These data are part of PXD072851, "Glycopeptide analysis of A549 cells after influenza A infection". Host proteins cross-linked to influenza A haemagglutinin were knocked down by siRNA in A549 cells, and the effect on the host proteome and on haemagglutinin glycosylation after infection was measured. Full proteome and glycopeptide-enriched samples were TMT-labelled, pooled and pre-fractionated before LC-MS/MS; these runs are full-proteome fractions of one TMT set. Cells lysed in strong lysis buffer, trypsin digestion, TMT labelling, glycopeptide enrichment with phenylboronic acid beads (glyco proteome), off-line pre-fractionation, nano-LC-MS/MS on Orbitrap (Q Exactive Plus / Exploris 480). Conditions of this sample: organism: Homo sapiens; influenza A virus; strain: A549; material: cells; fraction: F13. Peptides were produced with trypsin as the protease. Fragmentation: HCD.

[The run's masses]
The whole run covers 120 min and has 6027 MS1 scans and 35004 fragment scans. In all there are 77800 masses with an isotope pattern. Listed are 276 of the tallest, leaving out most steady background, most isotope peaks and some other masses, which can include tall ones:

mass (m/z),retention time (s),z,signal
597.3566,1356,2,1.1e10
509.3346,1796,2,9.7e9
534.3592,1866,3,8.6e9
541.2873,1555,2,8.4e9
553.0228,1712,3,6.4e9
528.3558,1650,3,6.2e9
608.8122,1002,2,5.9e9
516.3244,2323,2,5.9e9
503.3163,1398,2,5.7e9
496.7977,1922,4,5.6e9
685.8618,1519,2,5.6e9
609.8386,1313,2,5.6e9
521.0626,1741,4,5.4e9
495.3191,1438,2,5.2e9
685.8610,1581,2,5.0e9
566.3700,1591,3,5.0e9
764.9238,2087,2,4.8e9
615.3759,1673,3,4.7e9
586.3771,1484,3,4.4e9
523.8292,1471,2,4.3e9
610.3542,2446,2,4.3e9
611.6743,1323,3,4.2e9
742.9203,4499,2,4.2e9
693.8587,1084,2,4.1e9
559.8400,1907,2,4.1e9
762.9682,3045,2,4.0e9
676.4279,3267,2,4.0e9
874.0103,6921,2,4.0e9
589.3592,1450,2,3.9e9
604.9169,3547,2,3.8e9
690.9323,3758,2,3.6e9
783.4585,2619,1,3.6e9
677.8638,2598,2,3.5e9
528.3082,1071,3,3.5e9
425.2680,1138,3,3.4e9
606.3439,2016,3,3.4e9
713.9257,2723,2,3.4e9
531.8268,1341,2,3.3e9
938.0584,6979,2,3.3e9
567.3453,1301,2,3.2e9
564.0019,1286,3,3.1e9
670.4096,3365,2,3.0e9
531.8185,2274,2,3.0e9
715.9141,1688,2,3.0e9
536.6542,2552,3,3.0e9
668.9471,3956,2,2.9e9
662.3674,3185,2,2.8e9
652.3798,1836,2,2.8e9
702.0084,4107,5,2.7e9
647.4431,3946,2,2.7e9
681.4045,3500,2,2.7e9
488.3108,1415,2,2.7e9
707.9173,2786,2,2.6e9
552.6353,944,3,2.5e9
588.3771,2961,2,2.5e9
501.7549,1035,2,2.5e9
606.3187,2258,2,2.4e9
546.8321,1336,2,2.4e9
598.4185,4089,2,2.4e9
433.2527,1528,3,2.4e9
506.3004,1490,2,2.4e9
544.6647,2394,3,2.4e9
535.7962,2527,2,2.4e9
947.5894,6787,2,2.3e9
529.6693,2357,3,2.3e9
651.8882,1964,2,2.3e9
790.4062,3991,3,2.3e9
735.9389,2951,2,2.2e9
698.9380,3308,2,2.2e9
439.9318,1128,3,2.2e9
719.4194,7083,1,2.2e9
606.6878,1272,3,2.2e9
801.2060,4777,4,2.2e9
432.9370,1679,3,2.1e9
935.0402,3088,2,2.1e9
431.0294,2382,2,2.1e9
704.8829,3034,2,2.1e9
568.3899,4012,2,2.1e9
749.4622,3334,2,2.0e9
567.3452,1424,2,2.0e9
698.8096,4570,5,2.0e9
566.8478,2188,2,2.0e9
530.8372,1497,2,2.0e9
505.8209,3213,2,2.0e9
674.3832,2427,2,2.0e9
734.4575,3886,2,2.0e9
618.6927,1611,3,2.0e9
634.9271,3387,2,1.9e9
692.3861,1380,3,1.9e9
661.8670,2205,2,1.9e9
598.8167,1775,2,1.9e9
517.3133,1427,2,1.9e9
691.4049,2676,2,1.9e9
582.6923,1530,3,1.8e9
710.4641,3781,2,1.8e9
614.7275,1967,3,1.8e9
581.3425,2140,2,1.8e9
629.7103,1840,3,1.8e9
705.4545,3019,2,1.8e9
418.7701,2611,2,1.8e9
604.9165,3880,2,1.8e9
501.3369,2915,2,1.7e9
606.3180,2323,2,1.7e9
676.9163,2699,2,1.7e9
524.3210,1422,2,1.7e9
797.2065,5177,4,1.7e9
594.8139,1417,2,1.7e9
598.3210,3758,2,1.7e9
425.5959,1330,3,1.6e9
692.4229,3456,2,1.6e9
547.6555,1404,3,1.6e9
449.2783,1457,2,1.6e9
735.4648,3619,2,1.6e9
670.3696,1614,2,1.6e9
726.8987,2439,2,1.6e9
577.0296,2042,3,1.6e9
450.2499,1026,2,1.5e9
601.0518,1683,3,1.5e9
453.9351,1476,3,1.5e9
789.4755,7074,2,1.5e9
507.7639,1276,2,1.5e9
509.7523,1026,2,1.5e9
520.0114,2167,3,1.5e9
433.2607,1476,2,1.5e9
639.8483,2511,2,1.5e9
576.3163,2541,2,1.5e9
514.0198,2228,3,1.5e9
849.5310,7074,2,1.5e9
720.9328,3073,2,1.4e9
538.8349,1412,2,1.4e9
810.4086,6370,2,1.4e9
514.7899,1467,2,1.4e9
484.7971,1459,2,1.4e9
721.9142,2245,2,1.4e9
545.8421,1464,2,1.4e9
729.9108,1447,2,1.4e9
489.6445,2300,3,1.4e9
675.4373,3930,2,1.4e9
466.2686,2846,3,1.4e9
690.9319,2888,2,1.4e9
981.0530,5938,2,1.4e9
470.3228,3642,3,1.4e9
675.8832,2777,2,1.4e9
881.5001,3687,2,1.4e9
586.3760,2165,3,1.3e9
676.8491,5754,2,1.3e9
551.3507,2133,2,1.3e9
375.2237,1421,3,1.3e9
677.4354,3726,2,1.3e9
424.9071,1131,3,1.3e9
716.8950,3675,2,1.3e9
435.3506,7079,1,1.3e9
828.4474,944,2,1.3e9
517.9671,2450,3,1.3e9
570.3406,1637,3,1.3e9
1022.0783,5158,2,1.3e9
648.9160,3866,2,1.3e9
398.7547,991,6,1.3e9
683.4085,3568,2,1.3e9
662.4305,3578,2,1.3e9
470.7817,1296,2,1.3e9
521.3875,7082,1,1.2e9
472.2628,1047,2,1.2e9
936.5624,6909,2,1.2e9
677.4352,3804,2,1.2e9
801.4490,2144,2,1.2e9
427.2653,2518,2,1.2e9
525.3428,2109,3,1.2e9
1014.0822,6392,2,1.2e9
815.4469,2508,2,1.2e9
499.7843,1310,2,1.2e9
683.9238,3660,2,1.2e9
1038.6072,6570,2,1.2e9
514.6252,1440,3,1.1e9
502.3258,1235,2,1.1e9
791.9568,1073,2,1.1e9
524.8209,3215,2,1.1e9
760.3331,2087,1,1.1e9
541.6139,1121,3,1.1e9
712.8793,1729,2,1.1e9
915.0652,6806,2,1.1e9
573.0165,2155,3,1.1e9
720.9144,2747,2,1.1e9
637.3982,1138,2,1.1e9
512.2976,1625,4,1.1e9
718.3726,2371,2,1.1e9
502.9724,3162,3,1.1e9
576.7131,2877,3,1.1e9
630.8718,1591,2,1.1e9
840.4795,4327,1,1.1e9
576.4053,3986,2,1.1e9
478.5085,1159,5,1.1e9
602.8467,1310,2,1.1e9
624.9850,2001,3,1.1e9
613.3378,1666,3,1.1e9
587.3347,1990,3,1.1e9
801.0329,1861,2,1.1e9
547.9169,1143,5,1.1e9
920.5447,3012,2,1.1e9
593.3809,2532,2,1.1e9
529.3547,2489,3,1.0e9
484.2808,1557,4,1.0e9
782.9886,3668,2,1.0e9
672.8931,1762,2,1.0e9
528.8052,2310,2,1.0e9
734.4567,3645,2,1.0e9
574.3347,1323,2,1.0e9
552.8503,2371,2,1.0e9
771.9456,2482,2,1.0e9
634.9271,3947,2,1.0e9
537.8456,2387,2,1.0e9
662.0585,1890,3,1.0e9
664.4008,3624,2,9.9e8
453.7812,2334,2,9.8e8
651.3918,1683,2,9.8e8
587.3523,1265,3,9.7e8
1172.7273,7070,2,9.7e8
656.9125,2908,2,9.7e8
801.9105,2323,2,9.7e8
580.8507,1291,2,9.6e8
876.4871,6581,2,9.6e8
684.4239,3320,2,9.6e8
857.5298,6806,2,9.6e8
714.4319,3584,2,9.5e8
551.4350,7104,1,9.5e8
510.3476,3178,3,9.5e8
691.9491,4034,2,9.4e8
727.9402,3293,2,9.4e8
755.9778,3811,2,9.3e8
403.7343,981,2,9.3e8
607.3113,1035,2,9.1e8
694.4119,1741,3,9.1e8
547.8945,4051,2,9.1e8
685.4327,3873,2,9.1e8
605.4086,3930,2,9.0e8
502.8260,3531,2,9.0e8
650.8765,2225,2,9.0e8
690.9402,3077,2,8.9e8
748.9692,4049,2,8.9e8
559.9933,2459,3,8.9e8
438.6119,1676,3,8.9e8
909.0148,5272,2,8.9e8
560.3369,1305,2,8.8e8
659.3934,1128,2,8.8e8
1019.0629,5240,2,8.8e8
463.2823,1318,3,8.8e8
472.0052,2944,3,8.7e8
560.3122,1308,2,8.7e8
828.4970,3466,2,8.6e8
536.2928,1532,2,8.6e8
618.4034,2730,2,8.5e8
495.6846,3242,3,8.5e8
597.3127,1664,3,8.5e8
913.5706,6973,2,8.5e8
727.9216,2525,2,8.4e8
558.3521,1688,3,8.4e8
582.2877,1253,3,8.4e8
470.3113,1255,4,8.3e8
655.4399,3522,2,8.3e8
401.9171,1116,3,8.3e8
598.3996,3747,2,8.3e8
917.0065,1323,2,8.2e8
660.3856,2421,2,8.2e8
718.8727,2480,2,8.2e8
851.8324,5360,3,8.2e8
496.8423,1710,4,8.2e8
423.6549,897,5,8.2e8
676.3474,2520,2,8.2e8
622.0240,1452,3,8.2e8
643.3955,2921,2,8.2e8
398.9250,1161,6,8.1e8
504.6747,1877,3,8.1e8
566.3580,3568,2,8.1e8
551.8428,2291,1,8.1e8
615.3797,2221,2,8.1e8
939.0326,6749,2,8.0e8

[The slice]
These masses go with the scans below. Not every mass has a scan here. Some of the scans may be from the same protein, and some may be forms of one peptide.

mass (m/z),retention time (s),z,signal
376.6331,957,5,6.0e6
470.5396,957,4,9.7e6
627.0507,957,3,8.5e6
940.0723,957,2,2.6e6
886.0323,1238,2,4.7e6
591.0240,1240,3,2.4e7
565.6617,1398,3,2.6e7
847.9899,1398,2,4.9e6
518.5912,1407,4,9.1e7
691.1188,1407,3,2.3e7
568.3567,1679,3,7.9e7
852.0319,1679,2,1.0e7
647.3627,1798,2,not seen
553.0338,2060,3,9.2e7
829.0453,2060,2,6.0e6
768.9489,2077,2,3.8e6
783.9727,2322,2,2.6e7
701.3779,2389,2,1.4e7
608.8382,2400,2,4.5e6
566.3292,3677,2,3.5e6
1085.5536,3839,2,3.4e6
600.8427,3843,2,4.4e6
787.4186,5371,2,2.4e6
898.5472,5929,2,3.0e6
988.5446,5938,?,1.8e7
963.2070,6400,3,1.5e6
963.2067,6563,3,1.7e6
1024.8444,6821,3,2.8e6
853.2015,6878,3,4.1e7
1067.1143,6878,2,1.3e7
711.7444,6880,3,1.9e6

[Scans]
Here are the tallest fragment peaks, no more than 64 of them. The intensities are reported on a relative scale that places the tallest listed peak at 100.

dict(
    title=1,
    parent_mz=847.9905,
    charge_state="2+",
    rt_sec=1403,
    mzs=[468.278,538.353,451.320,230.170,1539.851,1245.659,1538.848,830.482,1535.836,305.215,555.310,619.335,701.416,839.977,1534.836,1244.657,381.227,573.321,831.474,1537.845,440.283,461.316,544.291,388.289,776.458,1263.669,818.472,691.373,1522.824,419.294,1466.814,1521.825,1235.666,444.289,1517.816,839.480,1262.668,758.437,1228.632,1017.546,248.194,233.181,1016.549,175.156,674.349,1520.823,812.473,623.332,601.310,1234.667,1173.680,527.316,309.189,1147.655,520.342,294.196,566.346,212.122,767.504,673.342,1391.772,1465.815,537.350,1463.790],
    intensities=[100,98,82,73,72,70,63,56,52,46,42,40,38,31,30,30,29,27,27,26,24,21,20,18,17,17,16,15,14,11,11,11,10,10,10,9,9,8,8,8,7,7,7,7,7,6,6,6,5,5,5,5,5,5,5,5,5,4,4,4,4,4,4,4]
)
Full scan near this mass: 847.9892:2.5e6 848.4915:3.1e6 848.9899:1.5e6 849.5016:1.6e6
ID: [+304.2071]-RPANSGELDK[+304.2071] - 98%
Annotated peaks:
451.320 y1
830.482 b5
305.215 intact tag
1244.657 b9
461.316 b1
839.480 p-NH3(2+)
1017.546 b7+i
1016.549 b7
812.473 b5-H2O
1234.667 y9
566.346 y2

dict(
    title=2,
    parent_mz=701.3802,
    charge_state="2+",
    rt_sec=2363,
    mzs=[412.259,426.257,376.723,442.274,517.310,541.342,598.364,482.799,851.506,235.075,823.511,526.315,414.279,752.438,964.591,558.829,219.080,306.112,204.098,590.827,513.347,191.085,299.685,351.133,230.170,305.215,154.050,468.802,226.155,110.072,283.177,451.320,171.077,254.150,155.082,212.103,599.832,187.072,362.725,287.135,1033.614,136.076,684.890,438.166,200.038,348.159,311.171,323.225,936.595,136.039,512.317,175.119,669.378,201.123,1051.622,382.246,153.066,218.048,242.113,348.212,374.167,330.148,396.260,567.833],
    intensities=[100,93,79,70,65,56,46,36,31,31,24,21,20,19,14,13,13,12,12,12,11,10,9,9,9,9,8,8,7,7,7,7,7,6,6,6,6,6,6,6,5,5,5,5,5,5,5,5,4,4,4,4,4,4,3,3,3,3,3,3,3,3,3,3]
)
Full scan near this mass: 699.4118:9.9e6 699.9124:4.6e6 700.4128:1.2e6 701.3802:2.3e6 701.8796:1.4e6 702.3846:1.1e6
ID: [+304.2071]-HVGPGVLSM[+15.9949]AN - 99%
Annotated peaks:
426.257 b6(2+)
376.723 b5(2+)
442.274 b1
517.310 b8-H2O(2+)
541.342 b2
598.364 b3
482.799 b7(2+)
851.506 b6
235.075 int(SM[+15.9949])
823.511 a6
526.315 b8(2+)
414.279 a1
752.438 b5
964.591 b7
219.080 int(M[+15.9949]A)
306.112 int(SM[+15.9949]A)
204.098 y2
590.827 b9-H2O(2+)
513.347 a2
191.085 int(M[+15.9949]A-CO)
351.133 y3
305.215 intact tag
110.072 Imm-H
254.150 int(VGP)
155.082 int(GP)
212.103 int(GPG)
599.832 b9(2+)
187.072 y2-NH3
287.135 y3-CH4SO
1033.614 b8-H2O
438.166 y4
348.159 int(LSM[+15.9949])
311.171 int(VGPG)
936.595 a7
669.378 p-CH4SO(2+)
201.123 int(LS)
1051.622 b8
374.167 y4-CH4SO
330.148 int(LSM[+15.9949]-H2O)

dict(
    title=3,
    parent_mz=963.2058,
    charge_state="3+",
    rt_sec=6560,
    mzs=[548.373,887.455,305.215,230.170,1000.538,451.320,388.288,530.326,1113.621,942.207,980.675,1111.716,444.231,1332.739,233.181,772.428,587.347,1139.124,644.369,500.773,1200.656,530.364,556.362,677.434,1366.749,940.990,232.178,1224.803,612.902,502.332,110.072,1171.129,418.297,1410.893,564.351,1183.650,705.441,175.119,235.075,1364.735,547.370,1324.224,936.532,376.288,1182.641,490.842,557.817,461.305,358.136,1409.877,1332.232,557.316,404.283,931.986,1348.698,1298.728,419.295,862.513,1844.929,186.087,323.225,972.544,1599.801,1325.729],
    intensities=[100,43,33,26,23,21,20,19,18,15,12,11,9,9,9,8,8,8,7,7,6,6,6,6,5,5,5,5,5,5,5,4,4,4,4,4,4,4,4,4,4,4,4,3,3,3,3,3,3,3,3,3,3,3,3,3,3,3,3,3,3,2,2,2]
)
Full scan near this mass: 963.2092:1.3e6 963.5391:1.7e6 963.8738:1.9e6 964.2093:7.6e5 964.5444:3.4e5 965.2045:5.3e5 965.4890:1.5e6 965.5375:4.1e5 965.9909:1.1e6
ID: [+304.2071]-PQGGQDILSMM[+15.9949]GQLMK[+304.2071]PK[+304.2071] - 60% / [+304.2071]-PQGGQDILSM[+15.9949]MGQLMK[+304.2071]PK[+304.2071] - 40%
Annotated peaks, taking the likeliest candidate:
548.373 y2
887.455 b6
305.215 intact tag
1000.538 b7
451.320 y1
530.326 b2
1113.621 b8
980.675 y3
1111.716 y4
772.428 b5
587.347 b3
644.369 b4
1200.656 b9
530.364 y2-H2O
556.362 y4(2+)
677.434 int(LMK[+304.2071])
1224.803 y5
612.902 y5(2+)
502.332 a2
1171.129 y16-NH3(2+)
564.351 int(MK[+304.2071])
1183.650 b9-H2O+i
705.441 y7(2+)
1182.641 b9-H2O
490.842 y3(2+)
358.136 int(GGQD)
1409.877 y7
186.087 int(QG)
972.544 a7

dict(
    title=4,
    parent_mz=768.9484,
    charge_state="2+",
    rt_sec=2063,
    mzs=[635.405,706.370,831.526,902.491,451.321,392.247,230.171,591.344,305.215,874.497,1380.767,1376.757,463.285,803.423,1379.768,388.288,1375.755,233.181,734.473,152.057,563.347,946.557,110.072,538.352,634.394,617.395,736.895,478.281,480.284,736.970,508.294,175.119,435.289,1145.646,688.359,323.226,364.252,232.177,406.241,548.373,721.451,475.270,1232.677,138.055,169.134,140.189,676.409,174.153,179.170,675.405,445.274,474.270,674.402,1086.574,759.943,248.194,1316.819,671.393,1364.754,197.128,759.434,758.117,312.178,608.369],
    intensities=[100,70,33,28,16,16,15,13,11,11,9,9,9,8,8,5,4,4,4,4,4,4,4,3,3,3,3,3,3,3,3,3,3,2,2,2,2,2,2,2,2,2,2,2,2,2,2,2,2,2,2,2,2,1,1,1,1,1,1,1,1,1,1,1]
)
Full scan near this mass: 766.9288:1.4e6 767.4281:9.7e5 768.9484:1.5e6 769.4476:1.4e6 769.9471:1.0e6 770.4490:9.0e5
ID: [+304.2071]-SAQDPVPSK[+304.2071] - 99%
Annotated peaks:
635.405 y3
706.370 b4
831.526 y5
902.491 b6
451.321 y1
392.247 b1
591.344 b3
305.215 intact tag
874.497 a6
463.285 b2
803.423 b5
734.473 y4
563.347 a3
946.557 y6
538.352 y2
617.395 y3-H2O
435.289 a2
1145.646 y8
688.359 b4-H2O
364.252 a1
169.134 int(PV-CO)
445.274 b2-H2O
1086.574 b8
759.943 p-H2O(2+)
197.128 int(PV)

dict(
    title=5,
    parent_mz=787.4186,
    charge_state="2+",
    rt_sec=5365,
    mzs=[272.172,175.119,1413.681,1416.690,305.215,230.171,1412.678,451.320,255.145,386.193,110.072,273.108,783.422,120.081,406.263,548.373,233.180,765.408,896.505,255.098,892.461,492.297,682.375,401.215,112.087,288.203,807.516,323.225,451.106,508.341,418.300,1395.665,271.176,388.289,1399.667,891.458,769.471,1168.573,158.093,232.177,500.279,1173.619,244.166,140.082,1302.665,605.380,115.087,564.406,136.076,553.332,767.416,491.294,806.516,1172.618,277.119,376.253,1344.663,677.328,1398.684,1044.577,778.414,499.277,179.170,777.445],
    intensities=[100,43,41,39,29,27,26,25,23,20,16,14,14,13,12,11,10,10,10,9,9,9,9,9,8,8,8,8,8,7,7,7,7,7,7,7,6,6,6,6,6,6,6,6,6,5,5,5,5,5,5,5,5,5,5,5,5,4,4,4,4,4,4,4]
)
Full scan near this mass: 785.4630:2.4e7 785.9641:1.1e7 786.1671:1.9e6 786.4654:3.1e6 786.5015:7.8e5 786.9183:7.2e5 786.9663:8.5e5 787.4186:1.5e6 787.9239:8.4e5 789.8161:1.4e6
ID: [+304.2071]-TFETIFEEPR at M+1 - 99%
Annotated peaks:
272.172 y2
175.119 y1
305.215 intact tag
255.145 y2-NH3
783.422 b4
120.081 Imm-F
406.263 b1
765.408 b4-H2O
896.505 b5
892.461 y7+i
682.375 b3
401.215 y3
112.087 Imm-R-NH3
891.458 y7
158.093 y1-NH3
1173.619 b7+i
553.332 b2
1172.618 b7
677.328 y5

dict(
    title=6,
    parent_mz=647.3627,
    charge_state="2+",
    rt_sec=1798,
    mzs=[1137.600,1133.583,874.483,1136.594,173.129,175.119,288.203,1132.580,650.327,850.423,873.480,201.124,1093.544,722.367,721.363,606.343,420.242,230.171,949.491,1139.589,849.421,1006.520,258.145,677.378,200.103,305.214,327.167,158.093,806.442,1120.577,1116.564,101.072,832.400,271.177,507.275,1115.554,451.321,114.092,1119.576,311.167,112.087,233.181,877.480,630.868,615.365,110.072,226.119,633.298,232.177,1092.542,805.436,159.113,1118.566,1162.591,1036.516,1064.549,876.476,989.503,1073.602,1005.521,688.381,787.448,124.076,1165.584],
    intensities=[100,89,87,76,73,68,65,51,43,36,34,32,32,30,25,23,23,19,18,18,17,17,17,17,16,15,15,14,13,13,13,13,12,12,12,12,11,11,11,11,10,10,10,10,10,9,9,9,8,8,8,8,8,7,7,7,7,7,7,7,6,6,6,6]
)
ID: [+304.2071]-DSVAQAELR at M+1 - 99%
Annotated peaks:
874.483 y8+i
175.119 y1
288.203 y2
873.480 y8
606.343 b3
420.242 b1
1006.520 b7+i
258.145 int(SVA)
677.378 b4
305.214 intact tag
158.093 y1-NH3
806.442 b5+i
101.072 Imm-Q
271.177 y2-NH3
507.275 b2
112.087 Imm-R-NH3
877.480 b6+i
805.436 b5
876.476 b6
1005.521 b7

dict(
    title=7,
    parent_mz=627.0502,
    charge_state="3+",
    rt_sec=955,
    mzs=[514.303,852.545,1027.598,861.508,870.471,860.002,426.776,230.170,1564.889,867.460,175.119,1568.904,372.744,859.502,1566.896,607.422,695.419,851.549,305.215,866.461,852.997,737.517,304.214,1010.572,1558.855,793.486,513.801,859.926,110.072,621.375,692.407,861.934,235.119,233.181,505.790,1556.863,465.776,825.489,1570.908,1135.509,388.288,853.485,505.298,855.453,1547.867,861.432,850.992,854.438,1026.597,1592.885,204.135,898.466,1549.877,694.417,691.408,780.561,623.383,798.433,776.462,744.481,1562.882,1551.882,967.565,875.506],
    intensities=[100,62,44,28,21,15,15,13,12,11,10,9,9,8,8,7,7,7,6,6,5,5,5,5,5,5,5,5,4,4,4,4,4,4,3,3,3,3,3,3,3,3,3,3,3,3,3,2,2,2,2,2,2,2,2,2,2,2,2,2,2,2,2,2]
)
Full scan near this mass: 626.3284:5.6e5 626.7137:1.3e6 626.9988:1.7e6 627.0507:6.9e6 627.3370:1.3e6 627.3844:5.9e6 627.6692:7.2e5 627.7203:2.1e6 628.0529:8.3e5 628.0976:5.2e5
ID: [+304.2071]-K[+304.2071]DPHGEK[+304.2071]R - 99%
Annotated peaks:
514.303 y6(2+)
852.545 b2
1027.598 y6
426.776 b2(2+)
175.119 y1
607.422 y2
305.215 intact tag
737.517 b1
304.214 y2(2+)
1010.572 y6-NH3
793.486 y4
110.072 Imm-H
621.375 p-NH3(3+)
235.119 int(PH)
505.790 y6-NH3(2+)
465.776 y5(2+)
853.485 int(PHGEK[+304.2071])
505.298 y6-H2O(2+)
776.462 y4-NH3

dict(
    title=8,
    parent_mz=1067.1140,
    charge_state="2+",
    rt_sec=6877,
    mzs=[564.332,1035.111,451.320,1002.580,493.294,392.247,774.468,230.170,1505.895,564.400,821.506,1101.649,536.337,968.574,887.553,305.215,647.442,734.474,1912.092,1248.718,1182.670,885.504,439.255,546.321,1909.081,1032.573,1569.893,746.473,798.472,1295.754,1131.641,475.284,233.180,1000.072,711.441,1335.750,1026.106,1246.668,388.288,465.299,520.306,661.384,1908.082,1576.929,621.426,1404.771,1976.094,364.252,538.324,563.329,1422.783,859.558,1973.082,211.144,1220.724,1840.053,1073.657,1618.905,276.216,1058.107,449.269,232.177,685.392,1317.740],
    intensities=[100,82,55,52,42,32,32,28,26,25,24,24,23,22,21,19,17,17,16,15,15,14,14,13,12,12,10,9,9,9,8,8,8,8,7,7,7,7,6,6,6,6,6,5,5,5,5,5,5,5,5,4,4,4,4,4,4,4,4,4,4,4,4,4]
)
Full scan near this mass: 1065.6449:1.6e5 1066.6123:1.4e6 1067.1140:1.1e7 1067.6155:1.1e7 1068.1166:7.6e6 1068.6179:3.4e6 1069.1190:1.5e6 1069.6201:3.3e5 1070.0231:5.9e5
ID: [+304.2071]-STAPLLDVFSSM[+15.9949]LK[+304.2071] - 99%
Annotated peaks:
564.332 b3
1035.111 p-CH4SO(2+)
451.320 y1
1002.580 b7
493.294 b2
392.247 b1
774.468 b5
1505.895 y11-CH4SO
564.400 y2
821.506 y5-CH4SO
1101.649 b8
536.337 a3
968.574 y6-CH4SO
887.553 b6
305.215 intact tag
647.442 y3-CH4SO
734.474 y4-CH4SO
1248.718 b9
1182.670 y8-CH4SO
885.504 y5
439.255 int(PLLD)
546.321 b3-H2O
1032.573 y6
1569.893 y11
746.473 a5
798.472 y4
1295.754 y9-CH4SO
1131.641 y7
475.284 b2-H2O
711.441 y3
1335.750 b10
1246.668 y8
465.299 a2
661.384 b4
1576.929 y12-CH4SO
1404.771 b11-H2O
364.252 a1
538.324 int(PLLDV)
1422.783 b11
859.558 a6
211.144 int(PL)
1220.724 a9
1073.657 a8
1618.905 b13-CH4SO
1058.107 p-H2O(2+)
685.392 int(PLLDVF)
1317.740 b10-H2O

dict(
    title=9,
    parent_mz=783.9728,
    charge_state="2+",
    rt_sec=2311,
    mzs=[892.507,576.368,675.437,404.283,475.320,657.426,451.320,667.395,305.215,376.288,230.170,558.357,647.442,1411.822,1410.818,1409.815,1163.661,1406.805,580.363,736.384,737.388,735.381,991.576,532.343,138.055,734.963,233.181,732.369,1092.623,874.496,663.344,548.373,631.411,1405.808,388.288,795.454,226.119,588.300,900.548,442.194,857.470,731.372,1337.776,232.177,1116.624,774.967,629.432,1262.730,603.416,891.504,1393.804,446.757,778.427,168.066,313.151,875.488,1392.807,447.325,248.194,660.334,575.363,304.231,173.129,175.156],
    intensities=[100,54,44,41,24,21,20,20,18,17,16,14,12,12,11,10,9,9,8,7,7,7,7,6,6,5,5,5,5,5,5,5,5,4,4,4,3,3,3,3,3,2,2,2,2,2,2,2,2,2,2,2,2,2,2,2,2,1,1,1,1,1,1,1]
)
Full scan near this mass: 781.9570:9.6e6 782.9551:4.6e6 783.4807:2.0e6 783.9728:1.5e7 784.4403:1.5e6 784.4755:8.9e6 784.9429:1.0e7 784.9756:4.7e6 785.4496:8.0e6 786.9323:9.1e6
ID: [+304.2071]-VATVPQSEK[+304.2071] - 99%
Annotated peaks:
892.507 y5
576.368 b3
675.437 b4
404.283 b1
475.320 b2
657.426 b4-H2O
451.320 y1
667.395 y3
305.215 intact tag
376.288 a1
558.357 b3-H2O
647.442 a4
1163.661 y8
580.363 y2
991.576 y6
1092.623 y7
874.496 y5-H2O
548.373 a3
795.454 y4
226.119 int(PQ)
900.548 b6
442.194 int(PQSE)
1116.624 b8
774.967 p-H2O(2+)
446.757 y5(2+)
778.427 y4-NH3
313.151 int(PQS)
875.488 y5-NH3
447.325 a2

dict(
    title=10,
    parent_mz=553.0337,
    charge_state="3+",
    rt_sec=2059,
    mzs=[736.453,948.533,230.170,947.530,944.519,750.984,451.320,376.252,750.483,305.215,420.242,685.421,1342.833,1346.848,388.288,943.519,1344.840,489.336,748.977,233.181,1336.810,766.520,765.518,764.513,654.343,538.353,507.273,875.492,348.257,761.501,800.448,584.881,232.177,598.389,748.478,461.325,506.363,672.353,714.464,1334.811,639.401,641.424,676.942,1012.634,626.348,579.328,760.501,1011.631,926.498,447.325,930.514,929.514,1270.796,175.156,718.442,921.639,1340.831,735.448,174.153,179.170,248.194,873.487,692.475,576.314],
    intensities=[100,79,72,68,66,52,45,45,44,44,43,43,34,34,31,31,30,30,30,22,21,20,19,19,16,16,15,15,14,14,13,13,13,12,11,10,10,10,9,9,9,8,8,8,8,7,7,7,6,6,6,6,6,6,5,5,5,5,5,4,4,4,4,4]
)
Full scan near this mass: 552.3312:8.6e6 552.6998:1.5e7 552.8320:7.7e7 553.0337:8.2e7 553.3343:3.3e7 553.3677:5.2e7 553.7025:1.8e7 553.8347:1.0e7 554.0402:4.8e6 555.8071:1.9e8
ID: [+304.2071]-AIK[+304.2071]PTSK[+304.2071] - 99%
Annotated peaks:
736.453 y4
451.320 y1
376.252 b1
305.215 intact tag
489.336 b2
538.353 y2
348.257 a1
584.881 y5(2+)
461.325 b3(2+)
639.401 y3
641.424 y6(2+)
718.442 y4-H2O
921.639 b3

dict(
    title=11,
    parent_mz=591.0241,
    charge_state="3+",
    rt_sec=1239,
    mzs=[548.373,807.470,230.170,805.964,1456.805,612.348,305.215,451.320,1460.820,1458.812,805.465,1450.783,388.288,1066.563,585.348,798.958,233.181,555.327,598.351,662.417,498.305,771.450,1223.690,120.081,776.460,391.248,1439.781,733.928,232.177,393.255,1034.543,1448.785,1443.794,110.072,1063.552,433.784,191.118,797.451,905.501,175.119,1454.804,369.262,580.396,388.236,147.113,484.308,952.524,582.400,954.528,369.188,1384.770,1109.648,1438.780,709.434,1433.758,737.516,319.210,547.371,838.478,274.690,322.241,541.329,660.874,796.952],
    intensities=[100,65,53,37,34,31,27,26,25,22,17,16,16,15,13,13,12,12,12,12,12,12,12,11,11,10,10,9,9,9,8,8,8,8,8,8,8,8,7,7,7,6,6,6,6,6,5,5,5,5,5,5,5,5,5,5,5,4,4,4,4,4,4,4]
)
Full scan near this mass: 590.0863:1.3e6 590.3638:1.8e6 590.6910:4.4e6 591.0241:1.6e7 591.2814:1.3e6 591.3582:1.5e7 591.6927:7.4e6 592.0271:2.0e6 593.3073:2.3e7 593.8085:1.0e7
ID: [+304.2071]-K[+304.2071]EENNPK[+304.2071] - 99%
Annotated peaks:
548.373 y2
612.348 b5(2+)
305.215 intact tag
451.320 y1
585.348 p-NH3(3+)
555.327 b4(2+)
662.417 y3
498.305 b3(2+)
1223.690 b5
776.460 y4
1034.543 y6
433.784 b2(2+)
905.501 y5
369.262 b1(2+)
1109.648 b4
737.516 b1
274.690 y2(2+)
660.874 b6(2+)

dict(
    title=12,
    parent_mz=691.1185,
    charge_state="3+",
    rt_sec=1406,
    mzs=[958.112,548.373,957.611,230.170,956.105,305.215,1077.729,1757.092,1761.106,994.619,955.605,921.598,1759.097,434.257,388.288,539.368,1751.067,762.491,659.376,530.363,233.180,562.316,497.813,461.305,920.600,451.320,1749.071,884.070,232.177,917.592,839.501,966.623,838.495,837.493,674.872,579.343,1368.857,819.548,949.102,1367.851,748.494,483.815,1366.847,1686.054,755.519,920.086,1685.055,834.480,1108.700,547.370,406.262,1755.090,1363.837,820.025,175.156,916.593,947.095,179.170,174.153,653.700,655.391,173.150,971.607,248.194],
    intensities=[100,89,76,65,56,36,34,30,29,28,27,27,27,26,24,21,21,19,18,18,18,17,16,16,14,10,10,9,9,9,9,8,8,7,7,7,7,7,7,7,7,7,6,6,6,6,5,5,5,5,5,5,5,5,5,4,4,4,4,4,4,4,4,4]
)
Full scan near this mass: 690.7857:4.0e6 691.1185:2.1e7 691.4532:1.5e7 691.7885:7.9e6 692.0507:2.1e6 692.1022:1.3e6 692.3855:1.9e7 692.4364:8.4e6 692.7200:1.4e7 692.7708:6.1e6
ID: [+304.2071]-EQK[+304.2071]PK[+304.2071]PK[+304.2071] - 99%
Annotated peaks:
548.373 y2
305.215 intact tag
1077.729 y4
994.619 b3
434.257 b1
539.368 y4(2+)
762.491 b5(2+)
530.363 y2-H2O
562.316 b2
497.813 b3(2+)
451.320 y1
966.623 a3
819.548 y6(2+)
755.519 y5(2+)
406.262 a1

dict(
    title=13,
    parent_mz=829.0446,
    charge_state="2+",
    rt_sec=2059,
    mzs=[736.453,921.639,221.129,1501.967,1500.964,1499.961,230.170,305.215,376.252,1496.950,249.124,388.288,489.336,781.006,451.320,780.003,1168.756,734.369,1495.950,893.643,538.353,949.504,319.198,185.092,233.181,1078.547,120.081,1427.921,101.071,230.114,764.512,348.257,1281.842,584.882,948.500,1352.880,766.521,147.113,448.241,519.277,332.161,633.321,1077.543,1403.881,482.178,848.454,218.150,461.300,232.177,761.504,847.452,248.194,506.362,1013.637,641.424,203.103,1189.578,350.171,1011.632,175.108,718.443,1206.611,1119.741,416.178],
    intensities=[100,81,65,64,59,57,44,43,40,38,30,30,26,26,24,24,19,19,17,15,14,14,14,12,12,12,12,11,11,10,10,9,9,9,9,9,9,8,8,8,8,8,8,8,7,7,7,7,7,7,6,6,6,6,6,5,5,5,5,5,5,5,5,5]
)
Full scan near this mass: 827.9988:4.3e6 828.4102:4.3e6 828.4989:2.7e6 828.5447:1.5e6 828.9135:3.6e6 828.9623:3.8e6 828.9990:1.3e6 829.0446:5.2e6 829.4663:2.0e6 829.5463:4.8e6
Same neutral mass as scan 10, in a different charge state and at about the same time. The peaks in common include scan 10's b1, b2, b3, y1, y2, y4, y5(2+) and y6(2+).
ID: [+304.2071]-AIK[+304.2071]PTSK[+304.2071] - 98%
Annotated peaks:
736.453 y4
921.639 b3
305.215 intact tag
376.252 b1
489.336 b2
451.320 y1
1168.756 y5
893.643 a3
538.353 y2
348.257 a1
1281.842 y6
584.882 y5(2+)
641.424 y6(2+)
718.443 y4-H2O
1119.741 b5

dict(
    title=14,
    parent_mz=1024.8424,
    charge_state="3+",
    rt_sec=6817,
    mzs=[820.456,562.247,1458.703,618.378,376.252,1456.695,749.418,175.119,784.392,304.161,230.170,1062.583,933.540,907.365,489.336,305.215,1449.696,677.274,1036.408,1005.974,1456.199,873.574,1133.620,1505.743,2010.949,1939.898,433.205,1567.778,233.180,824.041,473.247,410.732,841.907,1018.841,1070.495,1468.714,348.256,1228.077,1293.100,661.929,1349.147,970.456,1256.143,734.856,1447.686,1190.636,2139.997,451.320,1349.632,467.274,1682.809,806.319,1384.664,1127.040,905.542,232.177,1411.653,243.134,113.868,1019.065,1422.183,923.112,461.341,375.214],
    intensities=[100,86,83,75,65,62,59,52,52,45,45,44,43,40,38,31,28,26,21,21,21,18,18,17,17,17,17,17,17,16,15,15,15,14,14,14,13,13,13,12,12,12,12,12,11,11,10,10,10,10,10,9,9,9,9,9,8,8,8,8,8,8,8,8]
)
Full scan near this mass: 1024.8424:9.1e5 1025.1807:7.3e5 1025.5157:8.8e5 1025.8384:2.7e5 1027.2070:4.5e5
ID: [+304.2071]-ALEMAIEAGAEDVK[+304.2071]ETEDEEER - 99%
Annotated peaks:
820.456 b5
562.247 y4
618.378 b3
376.252 b1
749.418 b4
175.119 y1
784.392 y10(2+)
304.161 y2
1062.583 b7
933.540 b6
907.365 y7
489.336 b2
305.215 intact tag
1449.696 b21(2+)
677.274 y5
1036.408 y8
1005.974 y15(2+)
1133.620 b8
1505.743 b12
2010.949 y15
1939.898 y14
433.205 y3
1567.778 y10
841.907 y11(2+)
1018.841 p-H2O(3+)
1070.495 y16(2+)
1468.714 y9
348.256 a1
1228.077 y19(2+)
1349.147 y21(2+)
970.456 y14(2+)
1256.143 b18(2+)
734.856 y9(2+)
1190.636 b9
2139.997 y16
1682.809 y11
806.319 y6
1127.040 y17(2+)
905.542 a6
243.134 int(LE)
1019.065 b14(2+)
461.341 a2

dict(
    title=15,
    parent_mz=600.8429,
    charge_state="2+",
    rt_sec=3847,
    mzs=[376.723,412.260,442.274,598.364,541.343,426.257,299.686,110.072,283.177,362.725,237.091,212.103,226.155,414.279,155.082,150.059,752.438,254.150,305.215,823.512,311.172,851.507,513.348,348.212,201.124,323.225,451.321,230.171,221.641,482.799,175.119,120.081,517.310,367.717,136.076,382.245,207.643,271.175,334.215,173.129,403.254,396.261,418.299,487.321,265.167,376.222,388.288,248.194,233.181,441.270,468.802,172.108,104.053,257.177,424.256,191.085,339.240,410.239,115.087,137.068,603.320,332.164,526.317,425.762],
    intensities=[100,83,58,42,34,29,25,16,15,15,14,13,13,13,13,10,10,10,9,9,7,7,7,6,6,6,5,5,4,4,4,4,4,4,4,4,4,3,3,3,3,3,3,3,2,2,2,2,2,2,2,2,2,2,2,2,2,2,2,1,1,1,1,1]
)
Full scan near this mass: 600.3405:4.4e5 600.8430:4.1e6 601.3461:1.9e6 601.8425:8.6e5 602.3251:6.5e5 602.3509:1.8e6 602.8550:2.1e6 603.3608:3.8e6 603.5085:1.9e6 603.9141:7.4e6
Compared with scan 2, the neutral mass is about 201.07 Da lighter. Recurring here: scan 2's b2, b3, b5, b5(2+), b6, b6(2+), b7(2+) and b8(2+). Moved by the same mass: that scan's y3 to 150.059 (y1 here), y4 to 237.091 (y2 here).
ID: [+304.2071]-HVGPGVLSM - 99%
Annotated peaks:
376.723 b5(2+)
442.274 b1
598.364 b3
541.343 b2
426.257 b6(2+)
110.072 Imm-H
237.091 y2
212.103 int(GPG)
414.279 a1
155.082 int(GP)
150.059 y1
752.438 b5
254.150 int(VGP)
305.215 intact tag
823.512 a6
311.172 int(VGPG)
851.507 b6
513.348 a2
348.212 b4(2+)
201.124 int(LS)
482.799 b7(2+)
517.310 b8-H2O(2+)
367.717 b5-H2O(2+)
173.129 int(LS-CO)
104.053 Imm-M
603.320 y6
332.164 y3-H2O
526.317 b8(2+)

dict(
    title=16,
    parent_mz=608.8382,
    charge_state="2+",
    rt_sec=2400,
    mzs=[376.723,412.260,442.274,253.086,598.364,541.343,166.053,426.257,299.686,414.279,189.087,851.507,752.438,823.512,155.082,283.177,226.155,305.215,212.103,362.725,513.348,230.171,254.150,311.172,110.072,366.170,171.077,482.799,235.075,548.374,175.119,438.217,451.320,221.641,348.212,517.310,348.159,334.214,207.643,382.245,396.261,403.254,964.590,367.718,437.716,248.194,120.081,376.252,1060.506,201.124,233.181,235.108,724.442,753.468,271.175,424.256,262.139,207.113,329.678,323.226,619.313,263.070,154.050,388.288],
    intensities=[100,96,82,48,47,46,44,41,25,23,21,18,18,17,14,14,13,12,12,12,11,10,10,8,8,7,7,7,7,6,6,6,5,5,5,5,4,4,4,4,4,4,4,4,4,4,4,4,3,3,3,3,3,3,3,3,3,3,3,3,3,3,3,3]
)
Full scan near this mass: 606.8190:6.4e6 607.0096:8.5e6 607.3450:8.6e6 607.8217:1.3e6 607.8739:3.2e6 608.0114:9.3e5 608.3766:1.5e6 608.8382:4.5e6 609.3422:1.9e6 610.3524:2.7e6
Against scan 15, this peptide measures about 15.99 Da heavier. Shared peaks include that scan's b2, b3, b4(2+), b5, b5(2+), b6, b6(2+) and b7(2+). Shifted by that mass: scan 15's y1 to 166.053, y2 to 253.086, y6 to 619.313.
ID: [+304.2071]-HVGPGVLSM[+15.9949] - 99%
Annotated peaks:
376.723 b5(2+)
442.274 b1
253.086 y2
598.364 b3
541.343 b2
166.053 y1
426.257 b6(2+)
414.279 a1
189.087 y2-CH4SO
851.507 b6
752.438 b5
823.512 a6
155.082 int(GP)
305.215 intact tag
212.103 int(GPG)
513.348 a2
254.150 int(VGP)
311.172 int(VGPG)
110.072 Imm-H
366.170 y3
482.799 b7(2+)
235.075 y2-H2O
348.212 b4(2+)
517.310 b8-H2O(2+)
348.159 y3-H2O
964.590 b7
367.718 b5-H2O(2+)
201.124 int(LS)
724.442 a5
619.313 y6

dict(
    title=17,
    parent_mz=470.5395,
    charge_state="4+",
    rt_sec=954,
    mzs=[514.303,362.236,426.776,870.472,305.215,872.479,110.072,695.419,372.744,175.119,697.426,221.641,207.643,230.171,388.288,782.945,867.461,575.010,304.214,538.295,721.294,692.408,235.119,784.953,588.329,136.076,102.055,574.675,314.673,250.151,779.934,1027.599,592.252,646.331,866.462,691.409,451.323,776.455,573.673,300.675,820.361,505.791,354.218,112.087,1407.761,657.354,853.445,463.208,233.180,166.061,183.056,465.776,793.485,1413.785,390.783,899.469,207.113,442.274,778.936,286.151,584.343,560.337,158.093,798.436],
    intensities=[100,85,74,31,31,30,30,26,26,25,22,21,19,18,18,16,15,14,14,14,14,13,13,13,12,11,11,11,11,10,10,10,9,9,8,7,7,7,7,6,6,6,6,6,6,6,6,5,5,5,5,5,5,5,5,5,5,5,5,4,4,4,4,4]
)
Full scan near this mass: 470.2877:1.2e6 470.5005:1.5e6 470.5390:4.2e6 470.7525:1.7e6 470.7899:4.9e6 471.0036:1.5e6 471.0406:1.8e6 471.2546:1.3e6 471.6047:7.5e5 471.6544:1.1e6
The same neutral mass as scan 7, in a different charge state and at about the same time. Recurring here: that scan's b2(2+), y1, y2(2+), y4, y5(2+), y6 and y6(2+).
ID: [+304.2071]-K[+304.2071]DPHGEK[+304.2071]R - 99%
Annotated peaks:
514.303 y6(2+)
426.776 b2(2+)
305.215 intact tag
110.072 Imm-H
175.119 y1
304.214 y2(2+)
102.055 Imm-E
1027.599 y6
776.455 y4-NH3
505.791 y6-NH3(2+)
112.087 Imm-R-NH3
465.776 y5(2+)
793.485 y4
158.093 y1-NH3

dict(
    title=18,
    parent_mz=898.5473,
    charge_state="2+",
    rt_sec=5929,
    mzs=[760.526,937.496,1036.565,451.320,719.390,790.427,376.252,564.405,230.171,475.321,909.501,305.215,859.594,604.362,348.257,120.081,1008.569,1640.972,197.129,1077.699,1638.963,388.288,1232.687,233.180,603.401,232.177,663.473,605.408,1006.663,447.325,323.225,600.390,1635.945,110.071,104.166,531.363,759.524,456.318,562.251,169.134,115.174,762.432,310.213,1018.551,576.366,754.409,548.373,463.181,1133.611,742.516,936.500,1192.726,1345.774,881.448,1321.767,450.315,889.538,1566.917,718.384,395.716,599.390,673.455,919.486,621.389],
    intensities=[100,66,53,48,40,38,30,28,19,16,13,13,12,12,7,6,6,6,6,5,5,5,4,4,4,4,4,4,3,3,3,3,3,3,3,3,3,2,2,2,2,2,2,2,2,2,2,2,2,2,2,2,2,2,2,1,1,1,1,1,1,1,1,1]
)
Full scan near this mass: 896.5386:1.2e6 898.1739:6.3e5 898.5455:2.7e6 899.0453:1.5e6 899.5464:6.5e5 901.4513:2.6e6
ID: [+304.2071]-AVEDAFVPVIK[+304.2071] - 99%
Annotated peaks:
760.526 y4
937.496 b6
1036.565 b7
451.320 y1
719.390 b4
790.427 b5
376.252 b1
564.405 y2
475.321 b2
909.501 a6
305.215 intact tag
859.594 y5
604.362 b3
348.257 a1
120.081 Imm-F
1008.569 a7
197.129 int(VP)
1077.699 y7
1232.687 b9
663.473 y3
1006.663 y6
447.325 a2
169.134 int(VP-CO)
762.432 a5
310.213 int(PVI)
1018.551 b7-H2O
576.366 a3
463.181 int(EDAF)
1133.611 b8
742.516 y4-H2O
1192.726 y8
1345.774 b10
1321.767 y9
889.538 p-H2O(2+)
919.486 b6-H2O

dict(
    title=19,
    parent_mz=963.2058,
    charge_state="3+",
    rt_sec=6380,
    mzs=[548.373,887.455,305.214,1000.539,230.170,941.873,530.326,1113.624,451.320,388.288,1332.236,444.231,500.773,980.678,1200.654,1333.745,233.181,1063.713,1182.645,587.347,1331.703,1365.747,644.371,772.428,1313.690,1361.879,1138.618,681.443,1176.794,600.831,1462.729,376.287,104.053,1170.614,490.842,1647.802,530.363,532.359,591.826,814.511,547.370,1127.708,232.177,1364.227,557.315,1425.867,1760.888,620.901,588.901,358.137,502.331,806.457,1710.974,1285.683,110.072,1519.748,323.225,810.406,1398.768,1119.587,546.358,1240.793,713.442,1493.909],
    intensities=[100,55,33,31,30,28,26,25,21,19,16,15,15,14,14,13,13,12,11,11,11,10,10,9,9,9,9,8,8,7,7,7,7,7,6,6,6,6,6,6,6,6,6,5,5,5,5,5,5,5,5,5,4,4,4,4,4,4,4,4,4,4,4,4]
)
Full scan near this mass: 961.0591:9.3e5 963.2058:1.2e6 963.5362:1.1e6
ID: [+304.2071]-PQGGQDILSMMGQLM[+15.9949]K[+304.2071]PK[+304.2071] - 99%
Annotated peaks:
548.373 y2
887.455 b6
305.214 intact tag
1000.539 b7
941.873 p-CH4SO(3+)
530.326 b2
1113.624 b8
451.320 y1
980.678 y3
1200.654 b9
1063.713 y4-CH4SO
1182.645 b9-H2O
587.347 b3
1331.703 b10
644.371 b4
772.428 b5
1313.690 b10-H2O
1361.879 y7-CH4SO
681.443 y7-CH4SO(2+)
1176.794 y5-CH4SO
1462.729 b11
104.053 Imm-M
1170.614 b16(2+)
490.842 y3(2+)
1647.802 b13
530.363 y2-H2O
1127.708 y4
1425.867 y7
1760.888 b14
620.901 y5(2+)
588.901 y5-CH4SO(2+)
358.137 int(GGQD)
502.331 a2
1519.748 b12
1240.793 y5
713.442 y7(2+)

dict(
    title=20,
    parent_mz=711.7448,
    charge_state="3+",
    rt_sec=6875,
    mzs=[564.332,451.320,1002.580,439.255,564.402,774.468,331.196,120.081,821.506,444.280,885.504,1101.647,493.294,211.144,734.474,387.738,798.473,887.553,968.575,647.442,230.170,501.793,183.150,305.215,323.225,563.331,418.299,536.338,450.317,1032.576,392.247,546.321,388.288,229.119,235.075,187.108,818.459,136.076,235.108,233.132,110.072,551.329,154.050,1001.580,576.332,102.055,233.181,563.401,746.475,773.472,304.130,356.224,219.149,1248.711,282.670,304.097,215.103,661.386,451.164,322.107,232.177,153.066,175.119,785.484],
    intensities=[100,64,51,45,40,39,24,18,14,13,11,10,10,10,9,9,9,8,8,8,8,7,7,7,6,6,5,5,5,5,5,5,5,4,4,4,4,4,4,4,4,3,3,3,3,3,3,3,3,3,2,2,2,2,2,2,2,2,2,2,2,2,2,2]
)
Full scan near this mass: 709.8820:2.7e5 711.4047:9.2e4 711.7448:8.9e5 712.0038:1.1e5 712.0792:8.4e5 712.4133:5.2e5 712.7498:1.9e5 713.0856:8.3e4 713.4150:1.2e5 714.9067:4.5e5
Same neutral mass as scan 8, in a different charge state and at about the same time. The peaks in common include scan 8's b7, b8, b9, y1, y2, y4, y5 and y6.
ID: [+304.2071]-STAPLLDVFSSM[+15.9949]LK[+304.2071] - 99%
Annotated peaks:
564.332 b3
451.320 y1
1002.580 b7
439.255 int(PLLD)
564.402 y2
774.468 b5
120.081 Imm-F
821.506 y5-CH4SO
885.504 y5
1101.647 b8
493.294 b2
211.144 int(PL)
734.474 y4-CH4SO
798.473 y4
887.553 b6
968.575 y6-CH4SO
647.442 y3-CH4SO
183.150 int(PL-CO)
305.215 intact tag
536.338 a3
1032.576 y6
392.247 b1
546.321 b3-H2O
229.119 int(LD)
235.075 int(SM[+15.9949])
187.108 int(DV-CO)
235.108 int(FS)
746.475 a5
356.224 y3(2+)
1248.711 b9
304.097 int(SSM[+15.9949]-H2O)
215.103 int(DV)
661.386 b4
322.107 int(SSM[+15.9949])

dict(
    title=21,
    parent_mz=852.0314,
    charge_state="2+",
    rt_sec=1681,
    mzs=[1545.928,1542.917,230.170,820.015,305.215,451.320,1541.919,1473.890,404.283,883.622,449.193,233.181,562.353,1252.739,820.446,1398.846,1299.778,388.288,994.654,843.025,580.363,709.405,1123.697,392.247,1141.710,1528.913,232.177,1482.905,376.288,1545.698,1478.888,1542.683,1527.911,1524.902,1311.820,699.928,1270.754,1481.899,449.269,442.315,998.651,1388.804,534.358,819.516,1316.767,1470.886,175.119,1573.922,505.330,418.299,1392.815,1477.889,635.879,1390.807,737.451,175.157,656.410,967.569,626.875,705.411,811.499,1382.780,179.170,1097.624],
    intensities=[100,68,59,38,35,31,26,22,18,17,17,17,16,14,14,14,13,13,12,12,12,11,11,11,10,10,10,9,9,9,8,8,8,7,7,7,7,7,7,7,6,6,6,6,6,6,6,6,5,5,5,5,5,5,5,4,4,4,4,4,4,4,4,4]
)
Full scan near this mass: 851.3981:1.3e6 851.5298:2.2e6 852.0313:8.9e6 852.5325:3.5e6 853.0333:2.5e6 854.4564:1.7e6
ID: [+304.2071]-SGIK[+304.2071]EEK[+304.2071] - 98%
Annotated peaks:
305.215 intact tag
451.320 y1
562.353 b3
1252.739 b6
994.654 b4
843.025 p-H2O(2+)
580.363 y2
709.405 y3
1123.697 b5
392.247 b1
1141.710 y4
1311.820 y6
449.269 b2
534.358 a3
656.410 y6(2+)
626.875 b6(2+)

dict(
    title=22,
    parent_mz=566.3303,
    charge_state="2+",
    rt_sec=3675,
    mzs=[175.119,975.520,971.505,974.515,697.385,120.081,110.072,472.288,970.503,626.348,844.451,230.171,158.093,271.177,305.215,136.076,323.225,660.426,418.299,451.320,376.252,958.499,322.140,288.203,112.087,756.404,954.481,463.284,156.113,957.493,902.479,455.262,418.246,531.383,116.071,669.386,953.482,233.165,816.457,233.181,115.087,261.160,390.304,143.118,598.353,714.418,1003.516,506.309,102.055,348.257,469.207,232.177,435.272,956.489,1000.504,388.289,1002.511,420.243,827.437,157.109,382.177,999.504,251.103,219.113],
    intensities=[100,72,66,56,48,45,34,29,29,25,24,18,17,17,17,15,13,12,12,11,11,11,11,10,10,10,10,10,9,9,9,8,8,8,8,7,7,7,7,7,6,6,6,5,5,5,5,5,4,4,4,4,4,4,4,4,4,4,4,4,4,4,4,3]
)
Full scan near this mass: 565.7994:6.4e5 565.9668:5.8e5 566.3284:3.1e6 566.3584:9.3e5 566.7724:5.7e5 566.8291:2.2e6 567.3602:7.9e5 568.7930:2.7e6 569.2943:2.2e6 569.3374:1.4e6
ID: [+304.2071]-ASYAFLR - 99%
Annotated peaks:
175.119 y1
697.385 b4
120.081 Imm-F
626.348 b3
844.451 b5
158.093 y1-NH3
271.177 y2-NH3
305.215 intact tag
136.076 Imm-Y
376.252 b1
322.140 int(SYA)
288.203 y2
112.087 Imm-R-NH3
756.404 y6
463.284 b2
418.246 y3-NH3
669.386 a4
816.457 a5
598.353 a3
506.309 y4
348.257 a1
469.207 int(SYAF)
435.272 y3
157.109 y1-H2O
382.177 int(YAF)

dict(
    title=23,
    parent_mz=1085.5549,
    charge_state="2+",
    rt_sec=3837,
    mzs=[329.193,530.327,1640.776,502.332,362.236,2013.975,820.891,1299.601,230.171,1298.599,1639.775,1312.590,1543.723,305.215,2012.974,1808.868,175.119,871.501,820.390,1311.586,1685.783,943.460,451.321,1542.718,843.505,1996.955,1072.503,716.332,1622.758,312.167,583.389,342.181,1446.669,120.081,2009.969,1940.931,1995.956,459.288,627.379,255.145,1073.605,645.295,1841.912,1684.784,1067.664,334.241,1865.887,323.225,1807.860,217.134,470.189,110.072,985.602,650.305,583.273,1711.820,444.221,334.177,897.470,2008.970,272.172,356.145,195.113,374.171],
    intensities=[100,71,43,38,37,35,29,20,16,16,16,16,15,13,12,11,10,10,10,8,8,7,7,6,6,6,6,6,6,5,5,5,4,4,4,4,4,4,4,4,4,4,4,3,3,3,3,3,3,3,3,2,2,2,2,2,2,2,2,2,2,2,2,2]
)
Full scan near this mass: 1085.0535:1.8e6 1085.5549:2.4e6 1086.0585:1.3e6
ID: [+304.2071]-GPAPPFPEENIASNDGPR at M+1 - 99%
Annotated peaks:
329.193 y3
530.327 b3
1640.776 y15+i
502.332 a3
362.236 b1
820.891 y15(2+)+i
1299.601 y12+i
1298.599 y12
1639.775 y15
1543.723 y14+i
305.215 intact tag
1808.868 y17+i
175.119 y1
871.501 b6
820.390 y15(2+)
943.460 y9
1542.718 y14
843.505 a6
1072.503 y10
716.332 y7
1622.758 y15-NH3
312.167 y3-NH3
342.181 int(PPF)
120.081 Imm-F
459.288 b2
627.379 b4
255.145 y2-NH3
645.295 y6
334.241 a1
1807.860 y17
470.189 int(PEEN)
583.273 int(PEENI)
444.221 y4
272.172 y2
356.145 int(PEE)
195.113 int(PP)
374.171 int(FPE)

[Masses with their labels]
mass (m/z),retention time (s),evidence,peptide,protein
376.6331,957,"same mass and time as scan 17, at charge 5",[+304.2071]-K[+304.2071]DPHGEK[+304.2071]R,DIDO1
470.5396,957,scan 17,[+304.2071]-K[+304.2071]DPHGEK[+304.2071]R,DIDO1
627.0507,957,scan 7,[+304.2071]-K[+304.2071]DPHGEK[+304.2071]R,DIDO1
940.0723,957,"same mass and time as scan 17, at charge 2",[+304.2071]-K[+304.2071]DPHGEK[+304.2071]R,DIDO1
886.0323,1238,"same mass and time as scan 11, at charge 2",[+304.2071]-K[+304.2071]EENNPK[+304.2071],NSRP1
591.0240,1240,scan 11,[+304.2071]-K[+304.2071]EENNPK[+304.2071],NSRP1
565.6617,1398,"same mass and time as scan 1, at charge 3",[+304.2071]-RPANSGELDK[+304.2071],DIDO1
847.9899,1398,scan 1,[+304.2071]-RPANSGELDK[+304.2071],DIDO1
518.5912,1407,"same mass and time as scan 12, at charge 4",[+304.2071]-EQK[+304.2071]PK[+304.2071]PK[+304.2071],DIDO1
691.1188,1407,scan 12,[+304.2071]-EQK[+304.2071]PK[+304.2071]PK[+304.2071],DIDO1
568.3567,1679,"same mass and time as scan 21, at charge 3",[+304.2071]-SGIK[+304.2071]EEK[+304.2071],NSRP1
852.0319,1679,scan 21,[+304.2071]-SGIK[+304.2071]EEK[+304.2071],NSRP1
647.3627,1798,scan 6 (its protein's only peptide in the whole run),[+304.2071]-DSVAQAELR at M+1,LRRC14 (rests on one peptide)
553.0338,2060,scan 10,[+304.2071]-AIK[+304.2071]PTSK[+304.2071],DIDO1
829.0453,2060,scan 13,[+304.2071]-AIK[+304.2071]PTSK[+304.2071],DIDO1
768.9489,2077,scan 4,[+304.2071]-SAQDPVPSK[+304.2071],DIDO1
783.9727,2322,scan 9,[+304.2071]-VATVPQSEK[+304.2071],DIDO1
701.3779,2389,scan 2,[+304.2071]-HVGPGVLSM[+15.9949]AN,PPIF
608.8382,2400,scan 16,[+304.2071]-HVGPGVLSM[+15.9949],PPIF
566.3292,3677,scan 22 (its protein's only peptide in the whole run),[+304.2071]-ASYAFLR,LRRC14 (rests on one peptide)
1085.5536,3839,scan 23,[+304.2071]-GPAPPFPEENIASNDGPR at M+1,DIDO1
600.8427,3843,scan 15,[+304.2071]-HVGPGVLSM,PPIF
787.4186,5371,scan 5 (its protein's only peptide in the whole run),[+304.2071]-TFETIFEEPR at M+1,PRR14 (rests on one peptide)
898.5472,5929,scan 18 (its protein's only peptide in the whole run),[+304.2071]-AVEDAFVPVIK[+304.2071],PAPOLG (rests on one peptide)
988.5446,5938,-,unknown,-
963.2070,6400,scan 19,[+304.2071]-PQGGQDILSMMGQLM[+15.9949]K[+304.2071]PK[+304.2071],RUVBL1
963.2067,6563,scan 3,[+304.2071]-PQGGQDILSMM[+15.9949]GQLMK[+304.2071]PK[+304.2071] (site uncertain),RUVBL1
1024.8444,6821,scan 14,[+304.2071]-ALEMAIEAGAEDVK[+304.2071]ETEDEEER,TACO1
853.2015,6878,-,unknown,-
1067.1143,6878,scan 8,[+304.2071]-STAPLLDVFSSM[+15.9949]LK[+304.2071],DIDO1
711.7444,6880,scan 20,[+304.2071]-STAPLLDVFSSM[+15.9949]LK[+304.2071],DIDO1

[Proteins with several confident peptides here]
- Scans 1, 4, 7, 8, 9, 10, 12, 13, 17, 20 and 23: 8 peptides of Death-inducer obliterator 1 (DIDO1, Q9BTC0). These scans cover residues 15-21, 434-440, 825-838, 1165-1173, 1201-1210, 1231-1239, 1776-1793 and 1846-1853 of its 2240 residues.
- Scans 2, 15 and 16: 2 peptides of Peptidyl-prolyl cis-trans isomerase F, mitochondrial (PPIF, P30405). These scans cover residues 134-144 of its 207 residues.
- Scans 6 and 22: 2 peptides of Leucine-rich repeat-containing protein 14 (LRRC14, Q15048). These scans cover residues 176-182 and 416-424 of its 493 residues.
- Scans 11 and 21: 2 peptides of Nuclear speckle splicing regulatory protein 1 (NSRP1, Q9H0G5). These scans cover residues 86-92 and 207-213 of its 558 residues.